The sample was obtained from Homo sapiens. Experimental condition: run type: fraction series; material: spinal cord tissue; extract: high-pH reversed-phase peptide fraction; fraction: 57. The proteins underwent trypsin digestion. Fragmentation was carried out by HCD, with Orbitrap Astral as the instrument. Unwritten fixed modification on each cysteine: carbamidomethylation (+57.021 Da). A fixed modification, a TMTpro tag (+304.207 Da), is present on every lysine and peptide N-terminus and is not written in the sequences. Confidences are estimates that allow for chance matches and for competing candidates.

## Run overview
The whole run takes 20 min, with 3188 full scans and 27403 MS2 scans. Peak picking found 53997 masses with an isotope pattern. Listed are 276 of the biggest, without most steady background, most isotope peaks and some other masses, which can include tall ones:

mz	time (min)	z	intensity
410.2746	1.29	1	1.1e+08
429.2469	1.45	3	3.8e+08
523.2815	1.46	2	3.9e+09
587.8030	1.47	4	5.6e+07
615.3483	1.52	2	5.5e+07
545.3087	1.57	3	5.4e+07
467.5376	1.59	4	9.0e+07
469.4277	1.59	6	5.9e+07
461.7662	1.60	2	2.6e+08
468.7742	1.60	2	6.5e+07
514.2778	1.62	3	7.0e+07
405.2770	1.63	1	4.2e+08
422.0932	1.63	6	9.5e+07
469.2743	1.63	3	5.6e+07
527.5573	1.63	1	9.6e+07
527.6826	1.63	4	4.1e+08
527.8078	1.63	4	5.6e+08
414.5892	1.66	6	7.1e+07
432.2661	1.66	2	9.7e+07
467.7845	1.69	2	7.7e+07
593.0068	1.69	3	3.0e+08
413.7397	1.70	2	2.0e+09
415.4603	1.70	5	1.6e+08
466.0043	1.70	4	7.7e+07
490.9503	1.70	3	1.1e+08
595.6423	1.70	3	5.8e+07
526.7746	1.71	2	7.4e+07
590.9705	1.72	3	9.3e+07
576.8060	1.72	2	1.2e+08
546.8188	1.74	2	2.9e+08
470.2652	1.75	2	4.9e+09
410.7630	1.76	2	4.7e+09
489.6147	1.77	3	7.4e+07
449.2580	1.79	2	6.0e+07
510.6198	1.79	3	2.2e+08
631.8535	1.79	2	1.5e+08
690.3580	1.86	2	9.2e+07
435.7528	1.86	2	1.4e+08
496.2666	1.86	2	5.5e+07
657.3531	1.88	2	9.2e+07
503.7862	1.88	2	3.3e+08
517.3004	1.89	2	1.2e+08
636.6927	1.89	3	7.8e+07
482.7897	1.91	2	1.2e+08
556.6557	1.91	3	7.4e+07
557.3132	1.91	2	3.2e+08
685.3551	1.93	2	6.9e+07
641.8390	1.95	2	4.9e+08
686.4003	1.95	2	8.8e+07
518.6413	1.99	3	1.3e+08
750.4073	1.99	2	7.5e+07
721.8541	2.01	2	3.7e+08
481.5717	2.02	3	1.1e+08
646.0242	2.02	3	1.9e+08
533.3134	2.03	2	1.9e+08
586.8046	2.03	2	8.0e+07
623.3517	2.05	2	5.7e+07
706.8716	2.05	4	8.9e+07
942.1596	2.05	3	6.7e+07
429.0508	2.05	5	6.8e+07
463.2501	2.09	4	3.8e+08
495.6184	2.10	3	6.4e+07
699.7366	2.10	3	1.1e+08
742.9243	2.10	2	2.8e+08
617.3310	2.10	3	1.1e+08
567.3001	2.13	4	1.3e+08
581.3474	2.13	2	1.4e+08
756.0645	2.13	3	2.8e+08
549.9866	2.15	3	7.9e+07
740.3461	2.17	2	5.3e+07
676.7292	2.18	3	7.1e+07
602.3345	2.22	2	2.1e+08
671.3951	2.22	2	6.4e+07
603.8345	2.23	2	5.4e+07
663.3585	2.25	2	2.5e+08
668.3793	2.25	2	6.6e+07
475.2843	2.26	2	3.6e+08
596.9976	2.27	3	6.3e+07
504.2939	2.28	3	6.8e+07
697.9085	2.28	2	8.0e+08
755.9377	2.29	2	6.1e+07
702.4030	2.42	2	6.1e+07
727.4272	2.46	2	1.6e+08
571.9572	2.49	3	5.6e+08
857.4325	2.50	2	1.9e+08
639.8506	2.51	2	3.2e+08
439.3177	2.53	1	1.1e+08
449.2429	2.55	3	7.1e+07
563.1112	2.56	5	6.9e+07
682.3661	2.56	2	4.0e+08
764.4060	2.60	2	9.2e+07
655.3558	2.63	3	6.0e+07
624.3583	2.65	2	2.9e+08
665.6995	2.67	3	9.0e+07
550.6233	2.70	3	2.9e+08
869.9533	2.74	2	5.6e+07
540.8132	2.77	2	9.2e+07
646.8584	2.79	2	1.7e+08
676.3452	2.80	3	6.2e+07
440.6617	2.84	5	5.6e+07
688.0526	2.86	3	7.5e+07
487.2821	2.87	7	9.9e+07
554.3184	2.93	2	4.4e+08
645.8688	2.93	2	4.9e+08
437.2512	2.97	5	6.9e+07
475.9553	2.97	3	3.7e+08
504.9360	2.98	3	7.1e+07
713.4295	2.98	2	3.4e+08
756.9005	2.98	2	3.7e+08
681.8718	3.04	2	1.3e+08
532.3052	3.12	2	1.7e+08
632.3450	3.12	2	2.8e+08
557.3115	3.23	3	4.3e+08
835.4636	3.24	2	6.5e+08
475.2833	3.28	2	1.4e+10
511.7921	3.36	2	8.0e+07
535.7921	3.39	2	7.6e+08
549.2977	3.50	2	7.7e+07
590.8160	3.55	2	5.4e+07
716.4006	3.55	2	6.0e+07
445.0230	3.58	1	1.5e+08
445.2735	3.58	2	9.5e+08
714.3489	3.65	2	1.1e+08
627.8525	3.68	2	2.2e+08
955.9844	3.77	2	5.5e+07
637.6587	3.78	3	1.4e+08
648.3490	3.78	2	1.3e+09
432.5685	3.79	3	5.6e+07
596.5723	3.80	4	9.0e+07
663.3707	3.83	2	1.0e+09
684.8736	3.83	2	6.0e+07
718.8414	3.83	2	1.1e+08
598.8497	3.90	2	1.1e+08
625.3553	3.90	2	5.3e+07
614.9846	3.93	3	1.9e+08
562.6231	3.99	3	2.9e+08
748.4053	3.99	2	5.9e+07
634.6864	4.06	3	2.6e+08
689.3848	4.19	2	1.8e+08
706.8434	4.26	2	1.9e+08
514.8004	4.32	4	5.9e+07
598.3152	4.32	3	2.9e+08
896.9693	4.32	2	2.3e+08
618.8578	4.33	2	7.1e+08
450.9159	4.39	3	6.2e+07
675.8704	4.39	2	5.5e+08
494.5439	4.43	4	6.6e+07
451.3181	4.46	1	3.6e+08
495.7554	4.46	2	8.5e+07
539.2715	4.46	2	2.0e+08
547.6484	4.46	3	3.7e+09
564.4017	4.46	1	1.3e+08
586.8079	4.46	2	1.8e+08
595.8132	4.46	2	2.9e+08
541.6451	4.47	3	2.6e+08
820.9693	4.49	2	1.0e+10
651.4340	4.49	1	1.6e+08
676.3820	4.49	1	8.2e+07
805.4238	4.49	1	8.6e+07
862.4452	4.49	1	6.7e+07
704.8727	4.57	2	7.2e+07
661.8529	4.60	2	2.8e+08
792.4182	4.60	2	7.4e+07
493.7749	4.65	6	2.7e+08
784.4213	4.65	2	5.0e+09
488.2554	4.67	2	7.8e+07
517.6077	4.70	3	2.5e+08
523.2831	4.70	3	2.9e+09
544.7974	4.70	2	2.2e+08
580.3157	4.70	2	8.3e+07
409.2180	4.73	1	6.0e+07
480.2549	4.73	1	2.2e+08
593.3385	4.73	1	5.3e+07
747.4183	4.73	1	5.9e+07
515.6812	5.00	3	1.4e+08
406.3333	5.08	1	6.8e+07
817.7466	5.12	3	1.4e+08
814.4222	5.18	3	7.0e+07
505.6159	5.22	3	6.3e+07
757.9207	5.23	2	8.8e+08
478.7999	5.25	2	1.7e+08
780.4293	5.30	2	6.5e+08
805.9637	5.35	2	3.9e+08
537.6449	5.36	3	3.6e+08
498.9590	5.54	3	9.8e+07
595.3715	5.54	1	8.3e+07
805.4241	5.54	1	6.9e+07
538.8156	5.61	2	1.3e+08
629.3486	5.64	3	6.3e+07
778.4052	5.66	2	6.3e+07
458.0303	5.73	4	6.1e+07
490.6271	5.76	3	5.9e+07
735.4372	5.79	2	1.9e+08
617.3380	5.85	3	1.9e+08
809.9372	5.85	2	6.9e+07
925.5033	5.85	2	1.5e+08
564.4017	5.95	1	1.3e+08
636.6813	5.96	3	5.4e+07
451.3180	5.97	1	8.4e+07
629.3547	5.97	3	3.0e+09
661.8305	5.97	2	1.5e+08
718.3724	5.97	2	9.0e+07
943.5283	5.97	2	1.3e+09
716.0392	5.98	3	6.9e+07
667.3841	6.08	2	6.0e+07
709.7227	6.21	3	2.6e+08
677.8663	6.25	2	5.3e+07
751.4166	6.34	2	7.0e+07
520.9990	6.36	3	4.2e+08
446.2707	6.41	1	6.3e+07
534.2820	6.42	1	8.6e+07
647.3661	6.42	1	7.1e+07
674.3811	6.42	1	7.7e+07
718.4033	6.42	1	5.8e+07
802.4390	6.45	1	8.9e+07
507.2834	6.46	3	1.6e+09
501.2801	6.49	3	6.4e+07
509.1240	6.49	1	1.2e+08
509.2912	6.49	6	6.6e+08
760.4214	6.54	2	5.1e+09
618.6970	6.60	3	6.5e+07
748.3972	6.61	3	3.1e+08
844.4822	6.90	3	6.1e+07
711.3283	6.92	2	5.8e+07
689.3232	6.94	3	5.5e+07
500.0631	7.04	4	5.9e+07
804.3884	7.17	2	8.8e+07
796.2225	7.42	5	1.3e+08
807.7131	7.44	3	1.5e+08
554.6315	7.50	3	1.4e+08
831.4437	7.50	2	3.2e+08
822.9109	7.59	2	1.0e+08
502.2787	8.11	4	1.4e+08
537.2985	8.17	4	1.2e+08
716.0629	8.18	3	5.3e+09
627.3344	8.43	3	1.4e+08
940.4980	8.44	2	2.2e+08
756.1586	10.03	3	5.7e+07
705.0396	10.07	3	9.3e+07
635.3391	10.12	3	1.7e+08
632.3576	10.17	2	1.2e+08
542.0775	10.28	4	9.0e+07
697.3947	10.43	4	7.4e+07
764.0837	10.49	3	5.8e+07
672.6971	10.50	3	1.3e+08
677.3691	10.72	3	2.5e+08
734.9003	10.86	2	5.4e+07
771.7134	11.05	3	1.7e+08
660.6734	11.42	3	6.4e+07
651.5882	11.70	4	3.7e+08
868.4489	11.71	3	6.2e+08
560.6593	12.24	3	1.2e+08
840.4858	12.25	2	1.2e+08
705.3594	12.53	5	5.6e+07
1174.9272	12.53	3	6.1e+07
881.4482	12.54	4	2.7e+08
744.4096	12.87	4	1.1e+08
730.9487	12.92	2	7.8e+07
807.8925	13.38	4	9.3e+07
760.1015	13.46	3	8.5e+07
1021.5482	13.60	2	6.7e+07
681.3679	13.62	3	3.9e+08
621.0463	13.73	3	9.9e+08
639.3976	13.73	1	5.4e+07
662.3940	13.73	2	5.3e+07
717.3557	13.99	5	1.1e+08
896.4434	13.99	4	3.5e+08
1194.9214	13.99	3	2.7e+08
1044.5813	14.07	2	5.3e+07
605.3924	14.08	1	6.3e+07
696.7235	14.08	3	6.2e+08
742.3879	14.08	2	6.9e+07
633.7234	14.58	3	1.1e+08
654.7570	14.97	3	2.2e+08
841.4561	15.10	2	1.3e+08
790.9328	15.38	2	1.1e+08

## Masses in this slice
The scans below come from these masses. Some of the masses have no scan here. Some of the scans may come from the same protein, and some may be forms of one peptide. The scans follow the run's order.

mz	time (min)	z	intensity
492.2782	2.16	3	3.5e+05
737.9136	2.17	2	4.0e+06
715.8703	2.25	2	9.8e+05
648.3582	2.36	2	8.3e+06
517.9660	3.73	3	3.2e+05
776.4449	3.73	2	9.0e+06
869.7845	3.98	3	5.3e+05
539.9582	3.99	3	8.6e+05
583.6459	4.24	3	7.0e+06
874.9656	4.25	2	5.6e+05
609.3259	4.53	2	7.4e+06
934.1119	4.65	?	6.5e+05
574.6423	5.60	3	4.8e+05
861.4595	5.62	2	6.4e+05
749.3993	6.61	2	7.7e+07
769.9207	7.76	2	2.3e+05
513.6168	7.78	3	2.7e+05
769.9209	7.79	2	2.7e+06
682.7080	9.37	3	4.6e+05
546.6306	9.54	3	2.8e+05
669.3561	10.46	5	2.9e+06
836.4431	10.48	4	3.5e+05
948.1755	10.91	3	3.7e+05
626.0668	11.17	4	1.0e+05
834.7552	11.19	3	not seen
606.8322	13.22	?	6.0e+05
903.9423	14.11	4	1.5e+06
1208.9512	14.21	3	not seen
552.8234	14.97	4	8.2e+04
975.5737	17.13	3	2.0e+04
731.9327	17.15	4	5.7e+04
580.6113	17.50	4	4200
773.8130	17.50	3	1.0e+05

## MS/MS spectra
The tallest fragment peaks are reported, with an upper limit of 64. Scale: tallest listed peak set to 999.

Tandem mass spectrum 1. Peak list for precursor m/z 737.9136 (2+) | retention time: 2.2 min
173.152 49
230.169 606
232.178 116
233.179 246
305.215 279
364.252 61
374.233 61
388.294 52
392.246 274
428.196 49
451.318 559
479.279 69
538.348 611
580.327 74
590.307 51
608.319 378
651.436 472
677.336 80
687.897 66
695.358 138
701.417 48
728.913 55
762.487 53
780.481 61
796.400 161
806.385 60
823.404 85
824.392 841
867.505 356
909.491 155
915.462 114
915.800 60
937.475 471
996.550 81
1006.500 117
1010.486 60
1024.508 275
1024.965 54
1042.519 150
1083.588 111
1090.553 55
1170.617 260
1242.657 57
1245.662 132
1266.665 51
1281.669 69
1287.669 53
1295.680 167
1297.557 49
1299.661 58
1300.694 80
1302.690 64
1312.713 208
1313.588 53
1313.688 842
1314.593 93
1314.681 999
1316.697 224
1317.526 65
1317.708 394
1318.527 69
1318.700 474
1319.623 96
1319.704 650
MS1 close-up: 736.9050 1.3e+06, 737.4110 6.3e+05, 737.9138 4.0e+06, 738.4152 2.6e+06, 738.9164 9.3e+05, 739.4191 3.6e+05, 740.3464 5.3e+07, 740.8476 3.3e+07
Sequence: SSESELSK
Probability correct: 0.99
Annotated peaks: 305.215 = intact tag, 364.252 = a(1), 392.246 = b(1), 451.318 = y(1), 479.279 = b(2), 538.348 = y(2), 580.327 = a(3), 590.307 = b(3)-H2O, 608.319 = b(3), 651.436 = y(3), 677.336 = b(4)-H2O, 695.358 = b(4), 728.913 = precursor-H2O^2, 780.481 = y(4), 796.400 = a(5), 806.385 = b(5)-H2O, 824.392 = b(5), 867.505 = y(5), 937.475 = b(6), 996.550 = y(6), 1006.500 = b(7)-H2O, 1024.508 = b(7), 1083.588 = y(7)

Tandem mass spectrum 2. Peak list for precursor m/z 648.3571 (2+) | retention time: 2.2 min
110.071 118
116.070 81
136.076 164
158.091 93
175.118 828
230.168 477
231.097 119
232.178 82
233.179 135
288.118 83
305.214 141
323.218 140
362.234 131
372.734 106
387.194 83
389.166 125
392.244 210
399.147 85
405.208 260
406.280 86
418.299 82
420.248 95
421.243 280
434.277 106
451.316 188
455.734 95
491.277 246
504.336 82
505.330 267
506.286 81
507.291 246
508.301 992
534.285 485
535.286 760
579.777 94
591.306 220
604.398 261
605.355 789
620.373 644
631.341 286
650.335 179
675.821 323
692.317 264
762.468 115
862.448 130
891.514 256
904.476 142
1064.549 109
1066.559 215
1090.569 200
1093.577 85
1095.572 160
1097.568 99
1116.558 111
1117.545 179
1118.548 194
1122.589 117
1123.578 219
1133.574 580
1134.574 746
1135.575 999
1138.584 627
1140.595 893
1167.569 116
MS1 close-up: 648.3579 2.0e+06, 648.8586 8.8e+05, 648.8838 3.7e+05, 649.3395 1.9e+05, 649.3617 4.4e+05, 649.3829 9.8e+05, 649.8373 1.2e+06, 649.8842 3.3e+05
Sequence: SLVTGETER
Probability correct: 0.99
Annotated peaks: 158.091 = y(1)-NH3, 175.118 = y(1), 305.214 = intact tag, 387.194 = y(3)-H2O, 392.244 = b(1), 405.208 = y(3), 505.330 = b(2), 604.398 = b(3), 692.317 = y(6), 762.468 = b(5), 891.514 = b(6), 904.476 = y(8)

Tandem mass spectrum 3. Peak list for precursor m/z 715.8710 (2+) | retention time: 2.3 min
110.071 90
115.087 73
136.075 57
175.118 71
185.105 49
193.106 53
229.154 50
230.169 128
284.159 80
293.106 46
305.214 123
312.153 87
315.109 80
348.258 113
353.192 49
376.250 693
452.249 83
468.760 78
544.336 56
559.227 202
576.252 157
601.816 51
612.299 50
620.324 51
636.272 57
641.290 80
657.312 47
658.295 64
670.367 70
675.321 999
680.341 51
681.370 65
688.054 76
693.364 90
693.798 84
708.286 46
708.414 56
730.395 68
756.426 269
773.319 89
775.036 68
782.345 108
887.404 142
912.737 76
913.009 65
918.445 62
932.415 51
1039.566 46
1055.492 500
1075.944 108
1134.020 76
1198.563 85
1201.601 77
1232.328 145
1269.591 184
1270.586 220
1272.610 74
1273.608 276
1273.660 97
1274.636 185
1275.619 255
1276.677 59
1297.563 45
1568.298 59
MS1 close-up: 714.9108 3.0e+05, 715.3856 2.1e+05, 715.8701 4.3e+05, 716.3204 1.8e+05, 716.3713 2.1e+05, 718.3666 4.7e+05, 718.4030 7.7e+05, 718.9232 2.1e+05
Sequence: APAPDVPGCSR
Probability correct: 0.99
Annotated peaks: 175.118 = y(1), 305.214 = intact tag, 312.153 = internal PDV, 315.109 = internal PGC, 348.258 = a(1), 376.250 = b(1), 544.336 = b(3), 559.227 = y(5)-NH3, 576.252 = y(5), 657.312 = y(6)-H2O, 658.295 = y(6)-NH3, 675.321 = y(6), 756.426 = b(5), 773.319 = y(7)-NH3, 887.404 = y(8), 1055.492 = y(10)

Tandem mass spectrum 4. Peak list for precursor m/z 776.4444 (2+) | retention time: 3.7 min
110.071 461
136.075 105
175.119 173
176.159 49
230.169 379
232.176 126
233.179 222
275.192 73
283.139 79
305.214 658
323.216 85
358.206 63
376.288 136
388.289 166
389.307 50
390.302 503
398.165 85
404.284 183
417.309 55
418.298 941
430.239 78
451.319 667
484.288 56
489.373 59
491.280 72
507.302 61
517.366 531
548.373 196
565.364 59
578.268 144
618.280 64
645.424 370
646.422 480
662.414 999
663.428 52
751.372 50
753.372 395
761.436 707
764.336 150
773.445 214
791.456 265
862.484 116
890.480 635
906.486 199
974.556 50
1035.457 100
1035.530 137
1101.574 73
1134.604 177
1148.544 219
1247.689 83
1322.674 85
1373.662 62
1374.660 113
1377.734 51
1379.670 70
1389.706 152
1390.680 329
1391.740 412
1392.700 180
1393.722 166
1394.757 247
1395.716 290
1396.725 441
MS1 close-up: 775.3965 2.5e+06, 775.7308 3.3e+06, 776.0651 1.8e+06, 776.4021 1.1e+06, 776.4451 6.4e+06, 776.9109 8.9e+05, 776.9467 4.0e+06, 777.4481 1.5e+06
Sequence: IVEDEPNK
Probability correct: 0.99
Annotated peaks: 305.214 = intact tag, 390.302 = a(1), 418.298 = b(1), 451.319 = y(1), 489.373 = a(2), 517.366 = b(2), 565.364 = y(2), 662.414 = y(3), 761.436 = b(4), 773.445 = y(4)-H2O, 791.456 = y(4), 862.484 = a(5), 890.480 = b(5), 906.486 = y(5), 1035.530 = y(6), 1101.574 = b(7), 1134.604 = y(7)

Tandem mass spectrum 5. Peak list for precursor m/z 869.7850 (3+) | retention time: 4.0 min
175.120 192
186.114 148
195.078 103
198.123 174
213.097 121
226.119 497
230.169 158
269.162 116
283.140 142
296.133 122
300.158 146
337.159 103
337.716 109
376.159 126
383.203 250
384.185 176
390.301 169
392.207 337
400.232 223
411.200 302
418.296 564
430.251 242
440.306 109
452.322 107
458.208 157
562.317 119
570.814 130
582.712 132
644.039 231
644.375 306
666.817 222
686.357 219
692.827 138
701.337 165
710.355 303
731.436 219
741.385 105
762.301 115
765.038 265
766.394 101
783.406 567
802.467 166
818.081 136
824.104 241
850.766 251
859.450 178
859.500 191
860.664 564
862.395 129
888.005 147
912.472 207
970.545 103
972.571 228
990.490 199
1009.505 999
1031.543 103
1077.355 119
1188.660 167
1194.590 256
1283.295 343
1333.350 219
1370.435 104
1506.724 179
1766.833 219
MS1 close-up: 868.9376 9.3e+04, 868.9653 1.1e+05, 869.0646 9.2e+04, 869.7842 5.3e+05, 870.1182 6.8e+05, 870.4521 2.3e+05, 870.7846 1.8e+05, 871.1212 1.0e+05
Sequence: LQQGAGLESPQGQPEPGAASPQR
Probability correct: 0.99
Annotated peaks: 175.120 = y(1), 198.123 = internal PQ-CO, 226.119 = internal PQ, 283.140 = internal PQG, 300.158 = internal GLE, 383.203 = y(3)-NH3, 384.185 = internal ASPQ, 390.301 = a(1), 392.207 = y(8)^2, 400.232 = y(3), 411.200 = internal PQGQ, 418.296 = b(1), 686.357 = y(7), 701.337 = y(14)-H2O^2, 710.355 = y(14)^2, 731.436 = b(4), 766.394 = y(8)-NH3, 783.406 = y(8), 802.467 = b(5), 859.500 = b(6), 972.571 = b(7), 1009.505 = y(10), 1188.660 = b(9), 1194.590 = y(12), 1506.724 = y(15)

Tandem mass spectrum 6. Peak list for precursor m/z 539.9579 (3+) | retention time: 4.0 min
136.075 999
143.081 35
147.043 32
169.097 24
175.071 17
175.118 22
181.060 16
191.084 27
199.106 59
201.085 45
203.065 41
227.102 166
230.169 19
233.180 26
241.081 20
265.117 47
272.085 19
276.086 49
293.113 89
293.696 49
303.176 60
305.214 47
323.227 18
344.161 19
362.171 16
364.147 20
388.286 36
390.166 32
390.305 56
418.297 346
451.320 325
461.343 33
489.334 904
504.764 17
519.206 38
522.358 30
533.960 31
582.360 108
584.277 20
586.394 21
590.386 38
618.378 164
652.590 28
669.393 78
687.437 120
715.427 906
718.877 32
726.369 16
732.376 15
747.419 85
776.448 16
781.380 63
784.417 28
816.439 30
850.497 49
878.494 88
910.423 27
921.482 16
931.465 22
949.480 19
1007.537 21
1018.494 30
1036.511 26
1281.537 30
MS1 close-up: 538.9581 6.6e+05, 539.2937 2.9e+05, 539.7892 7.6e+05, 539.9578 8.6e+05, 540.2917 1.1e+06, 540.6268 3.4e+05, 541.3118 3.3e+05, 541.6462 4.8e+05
Sequence: LAEESDSMK
Probability correct: 0.99
Annotated peaks: 305.214 = intact tag, 390.305 = a(1), 418.297 = b(1), 451.320 = y(1), 461.343 = a(2), 489.334 = b(2), 533.960 = precursor-H2O^3, 582.360 = y(2), 590.386 = a(3), 618.378 = b(3), 669.393 = y(3), 747.419 = b(4), 784.417 = y(4), 816.439 = b(5)-H2O, 921.482 = a(6), 931.465 = b(6)-H2O, 949.480 = b(6), 1018.494 = b(7)-H2O, 1036.511 = b(7)

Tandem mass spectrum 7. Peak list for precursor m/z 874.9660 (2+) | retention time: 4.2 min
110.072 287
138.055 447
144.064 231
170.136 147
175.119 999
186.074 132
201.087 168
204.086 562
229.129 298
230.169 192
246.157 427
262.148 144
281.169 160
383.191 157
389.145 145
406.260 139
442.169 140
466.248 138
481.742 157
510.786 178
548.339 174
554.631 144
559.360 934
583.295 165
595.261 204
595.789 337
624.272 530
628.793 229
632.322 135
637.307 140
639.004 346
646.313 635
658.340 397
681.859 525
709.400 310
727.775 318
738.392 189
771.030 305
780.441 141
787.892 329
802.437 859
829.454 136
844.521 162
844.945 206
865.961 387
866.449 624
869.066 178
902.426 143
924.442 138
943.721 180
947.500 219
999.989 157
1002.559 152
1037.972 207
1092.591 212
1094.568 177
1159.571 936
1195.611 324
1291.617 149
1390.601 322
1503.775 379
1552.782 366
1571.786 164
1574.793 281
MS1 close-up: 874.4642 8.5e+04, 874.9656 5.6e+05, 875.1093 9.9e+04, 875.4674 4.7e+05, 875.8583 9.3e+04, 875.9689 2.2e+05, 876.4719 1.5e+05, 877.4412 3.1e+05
Sequence: ERPDCLDTVLAR
Probability correct: 0.99
Annotated peaks: 175.119 = y(1), 229.129 = y(2)-NH3, 246.157 = y(2), 389.145 = internal DCL, 406.260 = a(1), 559.360 = y(5), 595.789 = b(7)^2, 637.307 = b(8)-H2O^2, 646.313 = b(8)^2, 658.340 = y(11)^2, 802.437 = b(4), 865.961 = precursor-H2O^2, 866.449 = precursor-NH3^2, 947.500 = y(8), 1159.571 = y(10), 1291.617 = b(8), 1503.775 = b(10), 1574.793 = b(11)

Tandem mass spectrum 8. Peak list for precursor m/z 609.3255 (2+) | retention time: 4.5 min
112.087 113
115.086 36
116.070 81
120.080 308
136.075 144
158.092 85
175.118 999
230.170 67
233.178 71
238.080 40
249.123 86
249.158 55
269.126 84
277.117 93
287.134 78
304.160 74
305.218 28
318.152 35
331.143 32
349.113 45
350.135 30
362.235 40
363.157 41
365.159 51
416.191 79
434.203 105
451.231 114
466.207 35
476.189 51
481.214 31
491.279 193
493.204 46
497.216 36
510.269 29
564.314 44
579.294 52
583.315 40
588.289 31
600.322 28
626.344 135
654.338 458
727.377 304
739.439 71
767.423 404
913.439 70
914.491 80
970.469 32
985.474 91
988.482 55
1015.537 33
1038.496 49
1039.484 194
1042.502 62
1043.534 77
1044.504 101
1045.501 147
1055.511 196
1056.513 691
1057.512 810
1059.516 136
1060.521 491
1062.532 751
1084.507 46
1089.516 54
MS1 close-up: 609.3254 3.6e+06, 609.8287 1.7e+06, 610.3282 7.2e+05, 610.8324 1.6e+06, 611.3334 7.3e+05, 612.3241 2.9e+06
Sequence: GEYIFER
Probability correct: 0.95
Annotated peaks: 112.087 = imm(R-NH3), 120.080 = imm(F), 136.075 = imm(Y), 158.092 = y(1)-NH3, 175.118 = y(1), 249.123 = internal FE-CO, 277.117 = internal FE, 287.134 = y(2)-NH3, 304.160 = y(2), 362.235 = b(1), 434.203 = y(3)-NH3, 451.231 = y(3), 491.279 = b(2), 564.314 = y(4), 600.322 = precursor-H2O^2, 626.344 = a(3), 654.338 = b(3), 727.377 = y(5), 767.423 = b(4), 914.491 = b(5), 1015.537 = a(6), 1043.534 = b(6)

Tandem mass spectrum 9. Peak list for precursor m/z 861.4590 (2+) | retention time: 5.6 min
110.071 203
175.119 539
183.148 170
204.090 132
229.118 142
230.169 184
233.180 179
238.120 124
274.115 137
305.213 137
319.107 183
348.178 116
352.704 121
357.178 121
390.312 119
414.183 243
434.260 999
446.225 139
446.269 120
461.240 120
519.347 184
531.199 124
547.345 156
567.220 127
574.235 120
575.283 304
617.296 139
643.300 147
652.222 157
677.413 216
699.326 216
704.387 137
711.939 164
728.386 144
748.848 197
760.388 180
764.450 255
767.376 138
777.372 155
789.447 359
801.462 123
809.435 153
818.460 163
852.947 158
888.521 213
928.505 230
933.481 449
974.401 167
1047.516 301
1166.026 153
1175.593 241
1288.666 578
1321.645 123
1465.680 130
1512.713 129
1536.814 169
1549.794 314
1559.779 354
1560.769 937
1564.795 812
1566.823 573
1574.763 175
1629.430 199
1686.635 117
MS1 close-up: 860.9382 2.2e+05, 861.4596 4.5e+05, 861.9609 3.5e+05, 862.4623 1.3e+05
Sequence: ELQNVECVTAVR
Probability correct: 0.99
Annotated peaks: 175.119 = y(1), 305.213 = intact tag, 434.260 = b(1), 446.269 = y(4), 519.347 = a(2), 547.345 = b(2), 789.447 = b(4), 852.947 = precursor-NH3^2, 888.521 = b(5), 933.481 = y(8), 1047.516 = y(9), 1175.593 = y(10), 1288.666 = y(11)

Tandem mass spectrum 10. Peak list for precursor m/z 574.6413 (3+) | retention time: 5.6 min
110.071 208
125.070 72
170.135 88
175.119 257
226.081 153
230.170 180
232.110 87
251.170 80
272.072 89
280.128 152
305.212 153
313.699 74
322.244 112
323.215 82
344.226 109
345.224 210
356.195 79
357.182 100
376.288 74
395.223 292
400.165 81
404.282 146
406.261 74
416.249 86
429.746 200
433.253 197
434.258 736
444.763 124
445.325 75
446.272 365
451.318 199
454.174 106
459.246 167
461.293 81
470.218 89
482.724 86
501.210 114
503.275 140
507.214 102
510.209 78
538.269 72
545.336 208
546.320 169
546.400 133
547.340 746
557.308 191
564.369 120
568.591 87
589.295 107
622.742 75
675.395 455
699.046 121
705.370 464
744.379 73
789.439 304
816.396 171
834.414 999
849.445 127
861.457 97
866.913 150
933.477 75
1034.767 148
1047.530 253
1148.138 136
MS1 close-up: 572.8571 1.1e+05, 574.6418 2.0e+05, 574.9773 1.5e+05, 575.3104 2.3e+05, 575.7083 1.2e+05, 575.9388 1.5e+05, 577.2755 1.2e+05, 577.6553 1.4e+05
Same neutral mass as scan 9, in a different charge state and at about the same time. Recurring here: scan 9's b(1), b(2), b(4), y(1), y(4), y(8) and y(9).
Sequence: ELQNVECVTAVR
Probability correct: 0.99
Annotated peaks: 175.119 = y(1), 305.212 = intact tag, 345.224 = y(3), 356.195 = internal LQN, 406.261 = a(1), 434.258 = b(1), 446.272 = y(4), 545.336 = y(5), 547.340 = b(2), 675.395 = b(3), 705.370 = y(6), 789.439 = b(4), 816.396 = y(7)-H2O, 834.414 = y(7), 861.457 = precursor^2, 933.477 = y(8), 1047.530 = y(9)

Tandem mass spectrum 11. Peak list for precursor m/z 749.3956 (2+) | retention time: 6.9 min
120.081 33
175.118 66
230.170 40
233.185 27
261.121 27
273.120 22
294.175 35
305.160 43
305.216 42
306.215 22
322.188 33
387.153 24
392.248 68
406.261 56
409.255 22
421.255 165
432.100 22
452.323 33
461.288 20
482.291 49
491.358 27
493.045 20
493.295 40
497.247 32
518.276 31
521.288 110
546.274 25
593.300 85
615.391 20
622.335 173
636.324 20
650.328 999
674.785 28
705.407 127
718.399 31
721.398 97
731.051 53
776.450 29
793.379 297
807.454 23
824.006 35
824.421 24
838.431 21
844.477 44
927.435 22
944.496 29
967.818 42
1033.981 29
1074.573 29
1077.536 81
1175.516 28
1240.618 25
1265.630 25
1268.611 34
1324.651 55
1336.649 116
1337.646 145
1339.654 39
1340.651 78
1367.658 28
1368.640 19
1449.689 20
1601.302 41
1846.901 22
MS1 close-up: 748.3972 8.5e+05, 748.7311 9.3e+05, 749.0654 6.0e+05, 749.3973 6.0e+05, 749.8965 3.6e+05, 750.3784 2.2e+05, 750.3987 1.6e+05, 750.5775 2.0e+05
Sequence: TLADAEGDVFR
Probability correct: 0.99
Annotated peaks: 120.081 = imm(F), 175.118 = y(1), 305.160 = y(2)-NH3, 305.216 = intact tag, 322.188 = y(2), 387.153 = internal ADAE, 406.261 = b(1), 421.255 = y(3), 491.358 = a(2), 518.276 = y(4)-H2O, 593.300 = y(5), 705.407 = b(4), 776.450 = b(5), 793.379 = y(7), 944.496 = b(7)-H2O, 1077.536 = b(8)

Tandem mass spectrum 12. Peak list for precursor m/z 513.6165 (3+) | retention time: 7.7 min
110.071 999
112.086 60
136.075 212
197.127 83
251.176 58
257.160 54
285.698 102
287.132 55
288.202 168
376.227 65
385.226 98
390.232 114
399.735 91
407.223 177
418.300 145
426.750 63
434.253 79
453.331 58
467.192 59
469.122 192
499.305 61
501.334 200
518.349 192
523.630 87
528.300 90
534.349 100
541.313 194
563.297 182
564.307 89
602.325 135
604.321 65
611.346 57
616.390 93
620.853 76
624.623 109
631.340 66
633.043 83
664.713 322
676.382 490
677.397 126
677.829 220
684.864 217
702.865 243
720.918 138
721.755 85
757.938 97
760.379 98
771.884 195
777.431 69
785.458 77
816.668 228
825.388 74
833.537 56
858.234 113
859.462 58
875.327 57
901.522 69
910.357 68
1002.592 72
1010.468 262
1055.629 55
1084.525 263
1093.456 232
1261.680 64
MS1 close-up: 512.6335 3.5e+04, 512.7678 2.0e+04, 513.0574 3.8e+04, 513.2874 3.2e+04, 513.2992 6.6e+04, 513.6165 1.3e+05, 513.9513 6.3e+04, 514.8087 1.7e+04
Sequence: LTPYEVDELR
Probability correct: 0.90
Annotated peaks: 112.086 = imm(R-NH3), 136.075 = imm(Y), 288.202 = y(2), 418.300 = b(1), 501.334 = b(2)-H2O, 616.390 = b(3), 631.340 = y(5), 760.379 = y(6)

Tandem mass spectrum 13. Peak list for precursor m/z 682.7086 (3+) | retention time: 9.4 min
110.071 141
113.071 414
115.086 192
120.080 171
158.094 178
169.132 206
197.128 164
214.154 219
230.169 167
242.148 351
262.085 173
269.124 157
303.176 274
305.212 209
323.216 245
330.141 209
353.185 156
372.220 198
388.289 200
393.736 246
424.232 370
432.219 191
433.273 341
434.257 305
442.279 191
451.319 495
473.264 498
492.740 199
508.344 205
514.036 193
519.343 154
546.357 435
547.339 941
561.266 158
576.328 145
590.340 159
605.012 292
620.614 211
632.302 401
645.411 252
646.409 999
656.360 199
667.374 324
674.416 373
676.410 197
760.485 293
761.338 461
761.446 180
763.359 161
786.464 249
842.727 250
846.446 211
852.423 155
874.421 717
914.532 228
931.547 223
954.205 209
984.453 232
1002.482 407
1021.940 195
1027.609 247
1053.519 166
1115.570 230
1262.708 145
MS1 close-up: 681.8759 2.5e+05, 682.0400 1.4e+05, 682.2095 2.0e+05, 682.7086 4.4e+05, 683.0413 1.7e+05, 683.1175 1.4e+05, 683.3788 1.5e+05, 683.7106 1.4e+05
Sequence: ELVRQ(deam)LQLEAEEQR
Probability correct: 0.90
Annotated peaks: 158.094 = y(1)-NH3, 303.176 = y(2), 305.212 = intact tag, 432.219 = y(3), 434.257 = b(1), 492.740 = y(8)-H2O^2, 519.343 = a(2), 547.339 = b(2), 561.266 = y(4), 632.302 = y(5), 646.409 = b(3), 761.338 = y(6), 874.421 = y(7), 914.532 = b(5)-NH3, 931.547 = b(5), 1002.482 = y(8), 1027.609 = b(6)-NH3, 1115.570 = y(9)

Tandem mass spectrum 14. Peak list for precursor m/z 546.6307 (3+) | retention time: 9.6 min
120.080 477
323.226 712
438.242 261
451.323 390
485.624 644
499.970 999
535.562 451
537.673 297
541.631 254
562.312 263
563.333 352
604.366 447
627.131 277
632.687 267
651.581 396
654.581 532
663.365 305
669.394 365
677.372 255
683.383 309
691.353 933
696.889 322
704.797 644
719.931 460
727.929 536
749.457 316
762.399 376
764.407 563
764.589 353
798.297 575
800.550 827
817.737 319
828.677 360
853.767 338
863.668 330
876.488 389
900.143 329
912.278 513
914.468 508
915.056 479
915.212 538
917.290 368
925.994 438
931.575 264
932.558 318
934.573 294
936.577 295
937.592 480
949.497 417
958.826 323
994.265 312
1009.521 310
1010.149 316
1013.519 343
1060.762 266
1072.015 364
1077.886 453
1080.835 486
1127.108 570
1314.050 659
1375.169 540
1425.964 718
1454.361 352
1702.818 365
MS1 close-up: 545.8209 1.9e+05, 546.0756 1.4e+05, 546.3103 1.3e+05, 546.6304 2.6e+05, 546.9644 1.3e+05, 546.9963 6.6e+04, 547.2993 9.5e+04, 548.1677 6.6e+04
Sequence: QEEALAEFLQR
Probability correct: 0.90
Annotated peaks: 120.080 = imm(F), 562.312 = b(2), 663.365 = a(3), 691.353 = b(3), 876.488 = y(7)

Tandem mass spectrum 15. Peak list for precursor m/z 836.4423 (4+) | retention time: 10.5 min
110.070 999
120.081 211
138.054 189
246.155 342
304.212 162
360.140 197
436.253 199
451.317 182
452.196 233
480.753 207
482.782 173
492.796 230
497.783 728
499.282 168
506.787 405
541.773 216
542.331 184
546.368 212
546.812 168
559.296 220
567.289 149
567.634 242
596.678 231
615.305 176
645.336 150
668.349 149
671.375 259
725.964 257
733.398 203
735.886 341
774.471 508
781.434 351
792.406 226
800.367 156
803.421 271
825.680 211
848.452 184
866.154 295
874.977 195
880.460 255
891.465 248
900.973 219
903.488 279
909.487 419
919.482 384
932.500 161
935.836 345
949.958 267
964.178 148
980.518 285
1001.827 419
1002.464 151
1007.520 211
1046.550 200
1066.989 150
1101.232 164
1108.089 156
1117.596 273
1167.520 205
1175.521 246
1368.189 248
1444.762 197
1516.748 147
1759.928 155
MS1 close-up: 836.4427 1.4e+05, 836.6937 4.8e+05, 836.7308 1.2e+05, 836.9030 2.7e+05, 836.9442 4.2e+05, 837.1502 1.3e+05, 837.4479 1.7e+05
Sequence: LQVEHTVTEEITDVDLVHAQIHVAEGR
Probability correct: 0.90
Annotated peaks: 110.070 = imm(H), 360.140 = internal TEE, 497.783 = b(6)-H2O^2, 506.787 = b(6)^2, 559.296 = y(10)^2, 668.349 = y(6), 671.375 = b(9)^2, 735.886 = b(10)^2, 774.471 = b(4), 781.434 = y(7), 880.460 = y(16)^2, 891.465 = y(8)-H2O, 909.487 = y(8), 980.518 = y(9), 1007.520 = b(15)^2, 1117.596 = y(10), 1444.762 = y(13), 1759.928 = y(16)

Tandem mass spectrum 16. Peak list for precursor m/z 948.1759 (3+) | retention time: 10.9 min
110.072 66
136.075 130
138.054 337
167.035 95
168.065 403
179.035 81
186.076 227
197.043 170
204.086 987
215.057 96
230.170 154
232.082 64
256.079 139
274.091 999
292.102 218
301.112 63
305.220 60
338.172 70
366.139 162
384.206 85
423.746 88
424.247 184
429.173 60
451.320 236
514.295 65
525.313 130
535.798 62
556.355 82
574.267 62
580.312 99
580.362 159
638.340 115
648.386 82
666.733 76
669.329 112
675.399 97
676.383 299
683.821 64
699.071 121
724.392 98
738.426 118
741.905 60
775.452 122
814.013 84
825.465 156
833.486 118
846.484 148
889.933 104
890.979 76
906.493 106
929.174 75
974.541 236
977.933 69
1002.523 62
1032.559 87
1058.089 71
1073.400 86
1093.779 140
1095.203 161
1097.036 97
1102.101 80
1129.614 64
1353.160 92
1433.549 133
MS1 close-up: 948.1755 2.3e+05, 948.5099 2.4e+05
Sequence: EIEVAQANDIISSTEISSAEK
Probability correct: 0.90
Annotated peaks: 451.320 = y(1), 580.362 = y(2), 648.386 = a(3), 676.383 = b(3), 738.426 = y(4), 775.452 = b(4), 825.465 = y(5), 846.484 = b(5), 974.541 = b(6)

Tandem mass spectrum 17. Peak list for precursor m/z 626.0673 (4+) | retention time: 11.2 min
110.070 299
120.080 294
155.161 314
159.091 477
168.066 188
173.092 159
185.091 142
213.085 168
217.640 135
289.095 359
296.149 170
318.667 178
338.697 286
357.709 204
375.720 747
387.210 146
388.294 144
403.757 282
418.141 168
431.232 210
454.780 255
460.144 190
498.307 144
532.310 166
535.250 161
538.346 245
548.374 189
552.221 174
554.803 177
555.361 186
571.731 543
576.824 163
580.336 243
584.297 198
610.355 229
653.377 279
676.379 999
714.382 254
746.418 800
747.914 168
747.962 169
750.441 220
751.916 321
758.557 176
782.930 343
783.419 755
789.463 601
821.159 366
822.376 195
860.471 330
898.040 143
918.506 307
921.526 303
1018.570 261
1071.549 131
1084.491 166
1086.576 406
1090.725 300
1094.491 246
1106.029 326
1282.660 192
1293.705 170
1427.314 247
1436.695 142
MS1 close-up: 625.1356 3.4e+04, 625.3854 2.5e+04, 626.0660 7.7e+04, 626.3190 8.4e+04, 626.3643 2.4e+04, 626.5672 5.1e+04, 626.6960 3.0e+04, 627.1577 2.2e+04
Sequence: EEILECQVMWEPDSK
Probability correct: 0.99
Annotated peaks: 159.091 = imm(W), 375.720 = y(4)^2, 431.232 = y(5)-H2O^2, 538.346 = y(2), 653.377 = y(3), 676.379 = b(3), 750.441 = y(4), 789.463 = b(4), 918.506 = b(5), 1436.695 = b(9)

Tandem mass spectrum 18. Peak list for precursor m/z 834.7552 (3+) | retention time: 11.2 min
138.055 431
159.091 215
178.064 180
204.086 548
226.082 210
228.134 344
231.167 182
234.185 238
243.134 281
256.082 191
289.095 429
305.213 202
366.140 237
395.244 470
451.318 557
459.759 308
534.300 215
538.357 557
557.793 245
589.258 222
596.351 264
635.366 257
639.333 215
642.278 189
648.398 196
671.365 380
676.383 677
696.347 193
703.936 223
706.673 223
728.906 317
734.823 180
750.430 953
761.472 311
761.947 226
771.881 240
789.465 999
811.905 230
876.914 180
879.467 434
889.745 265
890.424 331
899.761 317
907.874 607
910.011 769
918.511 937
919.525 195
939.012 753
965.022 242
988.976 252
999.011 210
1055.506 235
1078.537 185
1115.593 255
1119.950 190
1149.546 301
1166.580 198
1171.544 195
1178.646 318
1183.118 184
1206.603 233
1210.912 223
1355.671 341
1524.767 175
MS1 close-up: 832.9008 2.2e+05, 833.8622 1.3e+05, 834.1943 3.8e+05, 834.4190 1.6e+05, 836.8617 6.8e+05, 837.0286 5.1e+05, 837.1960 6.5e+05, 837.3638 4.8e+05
Sequence: EEILECQVMWEPDSK isolated at M+1
Probability correct: 0.99
Annotated peaks: 159.091 = imm(W), 305.213 = intact tag, 451.318 = y(1), 538.357 = y(2), 635.366 = y(3)-H2O, 639.333 = y(8)-H2O^2, 676.383 = b(3), 750.430 = y(4), 761.472 = a(4), 789.465 = b(4), 879.467 = y(5), 918.511 = b(5), 1078.537 = b(6), 1206.603 = b(7)

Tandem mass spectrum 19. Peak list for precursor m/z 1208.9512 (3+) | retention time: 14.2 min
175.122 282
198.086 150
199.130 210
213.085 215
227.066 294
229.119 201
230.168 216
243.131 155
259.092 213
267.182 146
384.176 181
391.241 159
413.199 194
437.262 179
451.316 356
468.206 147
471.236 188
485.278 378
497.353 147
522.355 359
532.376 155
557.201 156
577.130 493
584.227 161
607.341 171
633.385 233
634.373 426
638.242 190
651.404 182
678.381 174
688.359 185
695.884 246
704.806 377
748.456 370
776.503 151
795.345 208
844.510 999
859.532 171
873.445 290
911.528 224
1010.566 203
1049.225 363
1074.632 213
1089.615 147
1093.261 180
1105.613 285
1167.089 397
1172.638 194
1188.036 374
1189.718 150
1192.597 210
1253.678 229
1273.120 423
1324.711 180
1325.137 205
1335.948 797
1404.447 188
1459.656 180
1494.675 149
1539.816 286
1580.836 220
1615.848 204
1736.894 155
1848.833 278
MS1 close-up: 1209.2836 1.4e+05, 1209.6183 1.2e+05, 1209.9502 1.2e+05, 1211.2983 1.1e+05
Sequence: SLEPLPSSGPDFGGLGEEAEFVEVEPEAK
Probability correct: 0.90
Annotated peaks: 451.316 = y(1), 522.355 = y(2), 633.385 = y(3)-H2O, 634.373 = b(3), 651.404 = y(3), 748.456 = y(4), 844.510 = b(5), 1010.566 = b(7)-H2O, 1105.613 = y(7), 1172.638 = b(9)

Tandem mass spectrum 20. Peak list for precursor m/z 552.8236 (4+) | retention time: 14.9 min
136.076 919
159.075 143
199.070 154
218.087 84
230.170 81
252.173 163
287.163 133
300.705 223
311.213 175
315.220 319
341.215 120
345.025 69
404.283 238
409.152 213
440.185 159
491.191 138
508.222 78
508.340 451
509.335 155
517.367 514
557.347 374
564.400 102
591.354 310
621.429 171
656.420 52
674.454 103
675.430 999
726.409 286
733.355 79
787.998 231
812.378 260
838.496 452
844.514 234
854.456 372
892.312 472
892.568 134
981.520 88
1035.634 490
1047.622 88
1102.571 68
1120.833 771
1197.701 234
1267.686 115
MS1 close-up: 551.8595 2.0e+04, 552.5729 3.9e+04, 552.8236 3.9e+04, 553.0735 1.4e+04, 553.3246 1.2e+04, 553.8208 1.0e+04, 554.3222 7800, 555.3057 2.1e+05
Sequence: VLTGYLNYMVQLGK isolated at M+1
Probability correct: 0.85
Also possible: something unlisted [0.15]
Annotated peaks: 136.076 = imm(Y), 311.213 = y(3)^2, 341.215 = internal VQL, 404.283 = b(1), 409.152 = internal NYM, 508.222 = internal NYMV, 508.340 = y(2), 517.367 = b(2), 621.429 = y(3), 675.430 = b(4), 838.496 = b(5), 1047.622 = b(7)-H2O

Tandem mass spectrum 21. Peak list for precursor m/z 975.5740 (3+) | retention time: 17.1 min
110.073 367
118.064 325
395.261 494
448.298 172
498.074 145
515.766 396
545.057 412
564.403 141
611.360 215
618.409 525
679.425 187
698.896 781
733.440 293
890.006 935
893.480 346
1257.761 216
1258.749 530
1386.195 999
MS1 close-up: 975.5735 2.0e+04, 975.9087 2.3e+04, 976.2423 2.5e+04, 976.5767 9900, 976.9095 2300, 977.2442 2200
Sequence: SLLDCHIIPALLQGLLSPDLK
Probability correct: 0.90
Annotated peaks: 110.073 = imm(H), 395.261 = internal IIPA, 515.766 = b(6)^2, 564.403 = y(2), 618.409 = b(3), 679.425 = y(3), 733.440 = b(4), 890.006 = b(13)^2, 893.480 = b(5)

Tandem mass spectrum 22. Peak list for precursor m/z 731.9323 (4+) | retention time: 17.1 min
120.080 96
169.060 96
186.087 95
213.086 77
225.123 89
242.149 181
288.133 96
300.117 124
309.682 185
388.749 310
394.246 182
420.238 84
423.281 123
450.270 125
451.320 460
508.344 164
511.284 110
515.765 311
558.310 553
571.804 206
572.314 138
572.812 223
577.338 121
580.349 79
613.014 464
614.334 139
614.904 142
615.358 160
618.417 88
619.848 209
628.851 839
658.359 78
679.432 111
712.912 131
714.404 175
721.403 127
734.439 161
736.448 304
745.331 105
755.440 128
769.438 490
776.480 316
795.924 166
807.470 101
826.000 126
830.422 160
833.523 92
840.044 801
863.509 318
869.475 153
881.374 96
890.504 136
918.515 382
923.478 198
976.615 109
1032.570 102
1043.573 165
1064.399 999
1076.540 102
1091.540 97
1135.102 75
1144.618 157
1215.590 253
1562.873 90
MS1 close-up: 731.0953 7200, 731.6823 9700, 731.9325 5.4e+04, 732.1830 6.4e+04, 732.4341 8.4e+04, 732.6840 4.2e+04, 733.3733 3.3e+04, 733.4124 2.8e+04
The same neutral mass as scan 21, at another charge and at about the same time. The peaks in common include that scan's b(3), b(6)^2 and y(3).
Sequence: SLLDCHIIPALLQGLLSPDLK
Probability correct: 0.99
Annotated peaks: 300.117 = internal SPD, 388.749 = y(4)^2, 451.320 = y(1), 515.765 = b(6)^2, 572.314 = b(7)^2, 580.349 = internal PALLQG, 618.417 = b(3), 619.848 = b(8)-H2O^2, 628.851 = b(8)^2, 679.432 = y(3), 712.912 = b(10)^2, 769.438 = b(11)^2, 776.480 = y(4), 807.470 = y(19)^3, 826.000 = y(13)-H2O^2, 863.509 = y(5), 918.515 = b(14)^2, 976.615 = y(6)

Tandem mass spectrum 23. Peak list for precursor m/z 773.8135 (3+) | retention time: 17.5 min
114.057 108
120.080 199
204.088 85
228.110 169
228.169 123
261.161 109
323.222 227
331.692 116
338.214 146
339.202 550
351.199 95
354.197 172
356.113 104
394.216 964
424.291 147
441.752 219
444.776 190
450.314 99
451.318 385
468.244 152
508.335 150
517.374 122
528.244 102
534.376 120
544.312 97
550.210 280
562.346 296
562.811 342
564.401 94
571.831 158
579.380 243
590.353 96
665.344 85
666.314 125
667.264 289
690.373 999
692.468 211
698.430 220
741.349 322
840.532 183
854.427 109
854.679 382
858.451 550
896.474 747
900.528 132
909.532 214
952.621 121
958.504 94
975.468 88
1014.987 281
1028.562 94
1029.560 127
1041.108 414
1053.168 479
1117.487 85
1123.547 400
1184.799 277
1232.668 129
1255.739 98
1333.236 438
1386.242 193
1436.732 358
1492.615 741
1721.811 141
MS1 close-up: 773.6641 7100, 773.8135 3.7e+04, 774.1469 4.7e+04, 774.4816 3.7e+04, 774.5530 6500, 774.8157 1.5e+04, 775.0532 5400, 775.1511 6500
Sequence: QQEPIQILLIFLQK
Probability correct: 0.99
Annotated peaks: 120.080 = imm(F), 451.318 = y(1), 544.312 = b(2)-NH3, 562.346 = y(2)-NH3, 579.380 = y(2), 690.373 = b(3), 692.468 = y(3), 900.528 = b(5), 952.621 = y(5), 1028.562 = b(6)

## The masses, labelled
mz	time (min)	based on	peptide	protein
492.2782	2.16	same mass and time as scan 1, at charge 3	SSESELSK	CEP170
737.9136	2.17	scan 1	SSESELSK	CEP170
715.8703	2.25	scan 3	APAPDVPGCSR	LAMB2
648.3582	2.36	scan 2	SLVTGETER	CEP170
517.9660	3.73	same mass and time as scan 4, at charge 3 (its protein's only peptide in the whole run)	IVEDEPNK	CSE1L (rests on one peptide)
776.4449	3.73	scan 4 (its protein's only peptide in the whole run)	IVEDEPNK	CSE1L (rests on one peptide)
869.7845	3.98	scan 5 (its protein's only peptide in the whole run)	LQQGAGLESPQGQPEPGAASPQR	CCDC86 (rests on one peptide)
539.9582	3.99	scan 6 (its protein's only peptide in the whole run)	LAEESDSMK	AS3MT (rests on one peptide)
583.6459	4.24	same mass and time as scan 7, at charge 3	ERPDCLDTVLAR	VPS18
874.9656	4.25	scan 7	ERPDCLDTVLAR	VPS18
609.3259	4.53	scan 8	GEYIFER	ALDH6A1 (or a close relative)
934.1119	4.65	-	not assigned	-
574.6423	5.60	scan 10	ELQNVECVTAVR	HECTD4
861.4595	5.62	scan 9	ELQNVECVTAVR	HECTD4
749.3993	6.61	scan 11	TLADAEGDVFR	ALDH6A1
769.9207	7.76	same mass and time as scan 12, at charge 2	LTPYEVDELR	DDX17
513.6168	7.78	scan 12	LTPYEVDELR	DDX17
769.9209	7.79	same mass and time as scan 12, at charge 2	LTPYEVDELR	DDX17
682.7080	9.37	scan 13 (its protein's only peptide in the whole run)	ELVRQ(deam)LQLEAEEQR	LRRC47 (rests on one peptide)
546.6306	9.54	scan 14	QEEALAEFLQR	VPS18
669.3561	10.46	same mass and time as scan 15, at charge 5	LQVEHTVTEEITDVDLVHAQIHVAEGR	PC
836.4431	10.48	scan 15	LQVEHTVTEEITDVDLVHAQIHVAEGR	PC
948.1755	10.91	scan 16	EIEVAQANDIISSTEISSAEK	MAP4
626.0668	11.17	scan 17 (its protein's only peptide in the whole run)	EEILECQVMWEPDSK	AACS (rests on one peptide)
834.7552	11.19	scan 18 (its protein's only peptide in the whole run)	EEILECQVMWEPDSK isolated at M+1	AACS (rests on one peptide)
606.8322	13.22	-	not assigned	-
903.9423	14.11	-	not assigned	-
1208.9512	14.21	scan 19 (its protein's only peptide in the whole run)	SLEPLPSSGPDFGGLGEEAEFVEVEPEAK	SAMM50 (rests on one peptide)
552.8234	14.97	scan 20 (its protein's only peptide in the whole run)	VLTGYLNYMVQLGK isolated at M+1	ECE1 (rests on one peptide)
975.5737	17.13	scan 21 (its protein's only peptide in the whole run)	SLLDCHIIPALLQGLLSPDLK	ARMC8 (rests on one peptide)
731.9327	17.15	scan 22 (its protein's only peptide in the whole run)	SLLDCHIIPALLQGLLSPDLK	ARMC8 (rests on one peptide)
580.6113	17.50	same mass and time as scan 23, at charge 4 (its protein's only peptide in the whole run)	QQEPIQILLIFLQK	SCYL2 (rests on one peptide)
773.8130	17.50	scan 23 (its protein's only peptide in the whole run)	QQEPIQILLIFLQK	SCYL2 (rests on one peptide)

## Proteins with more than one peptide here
- Scans 1 and 2: 2 peptides of Centrosomal protein of 170 kDa (CEP170, Q5SW79). These scans cover residues 125-132 and 942-950 of its 1584 residues.
- Scans 7 and 14: 2 peptides of Vacuolar protein sorting-associated protein 18 homolog (VPS18, Q9P253). These scans cover residues 417-428 and 465-475 of its 973 residues.
- Scans 8 and 11: 2 peptides of Methylmalonate-semialdehyde/malonate-semialdehyde dehydrogenase [acylating], mitochondrial (ALDH6A1, Q02252). These scans cover residues 130-140 and 266-272 of its 535 residues. 1 of the peptides could also come from a close relative.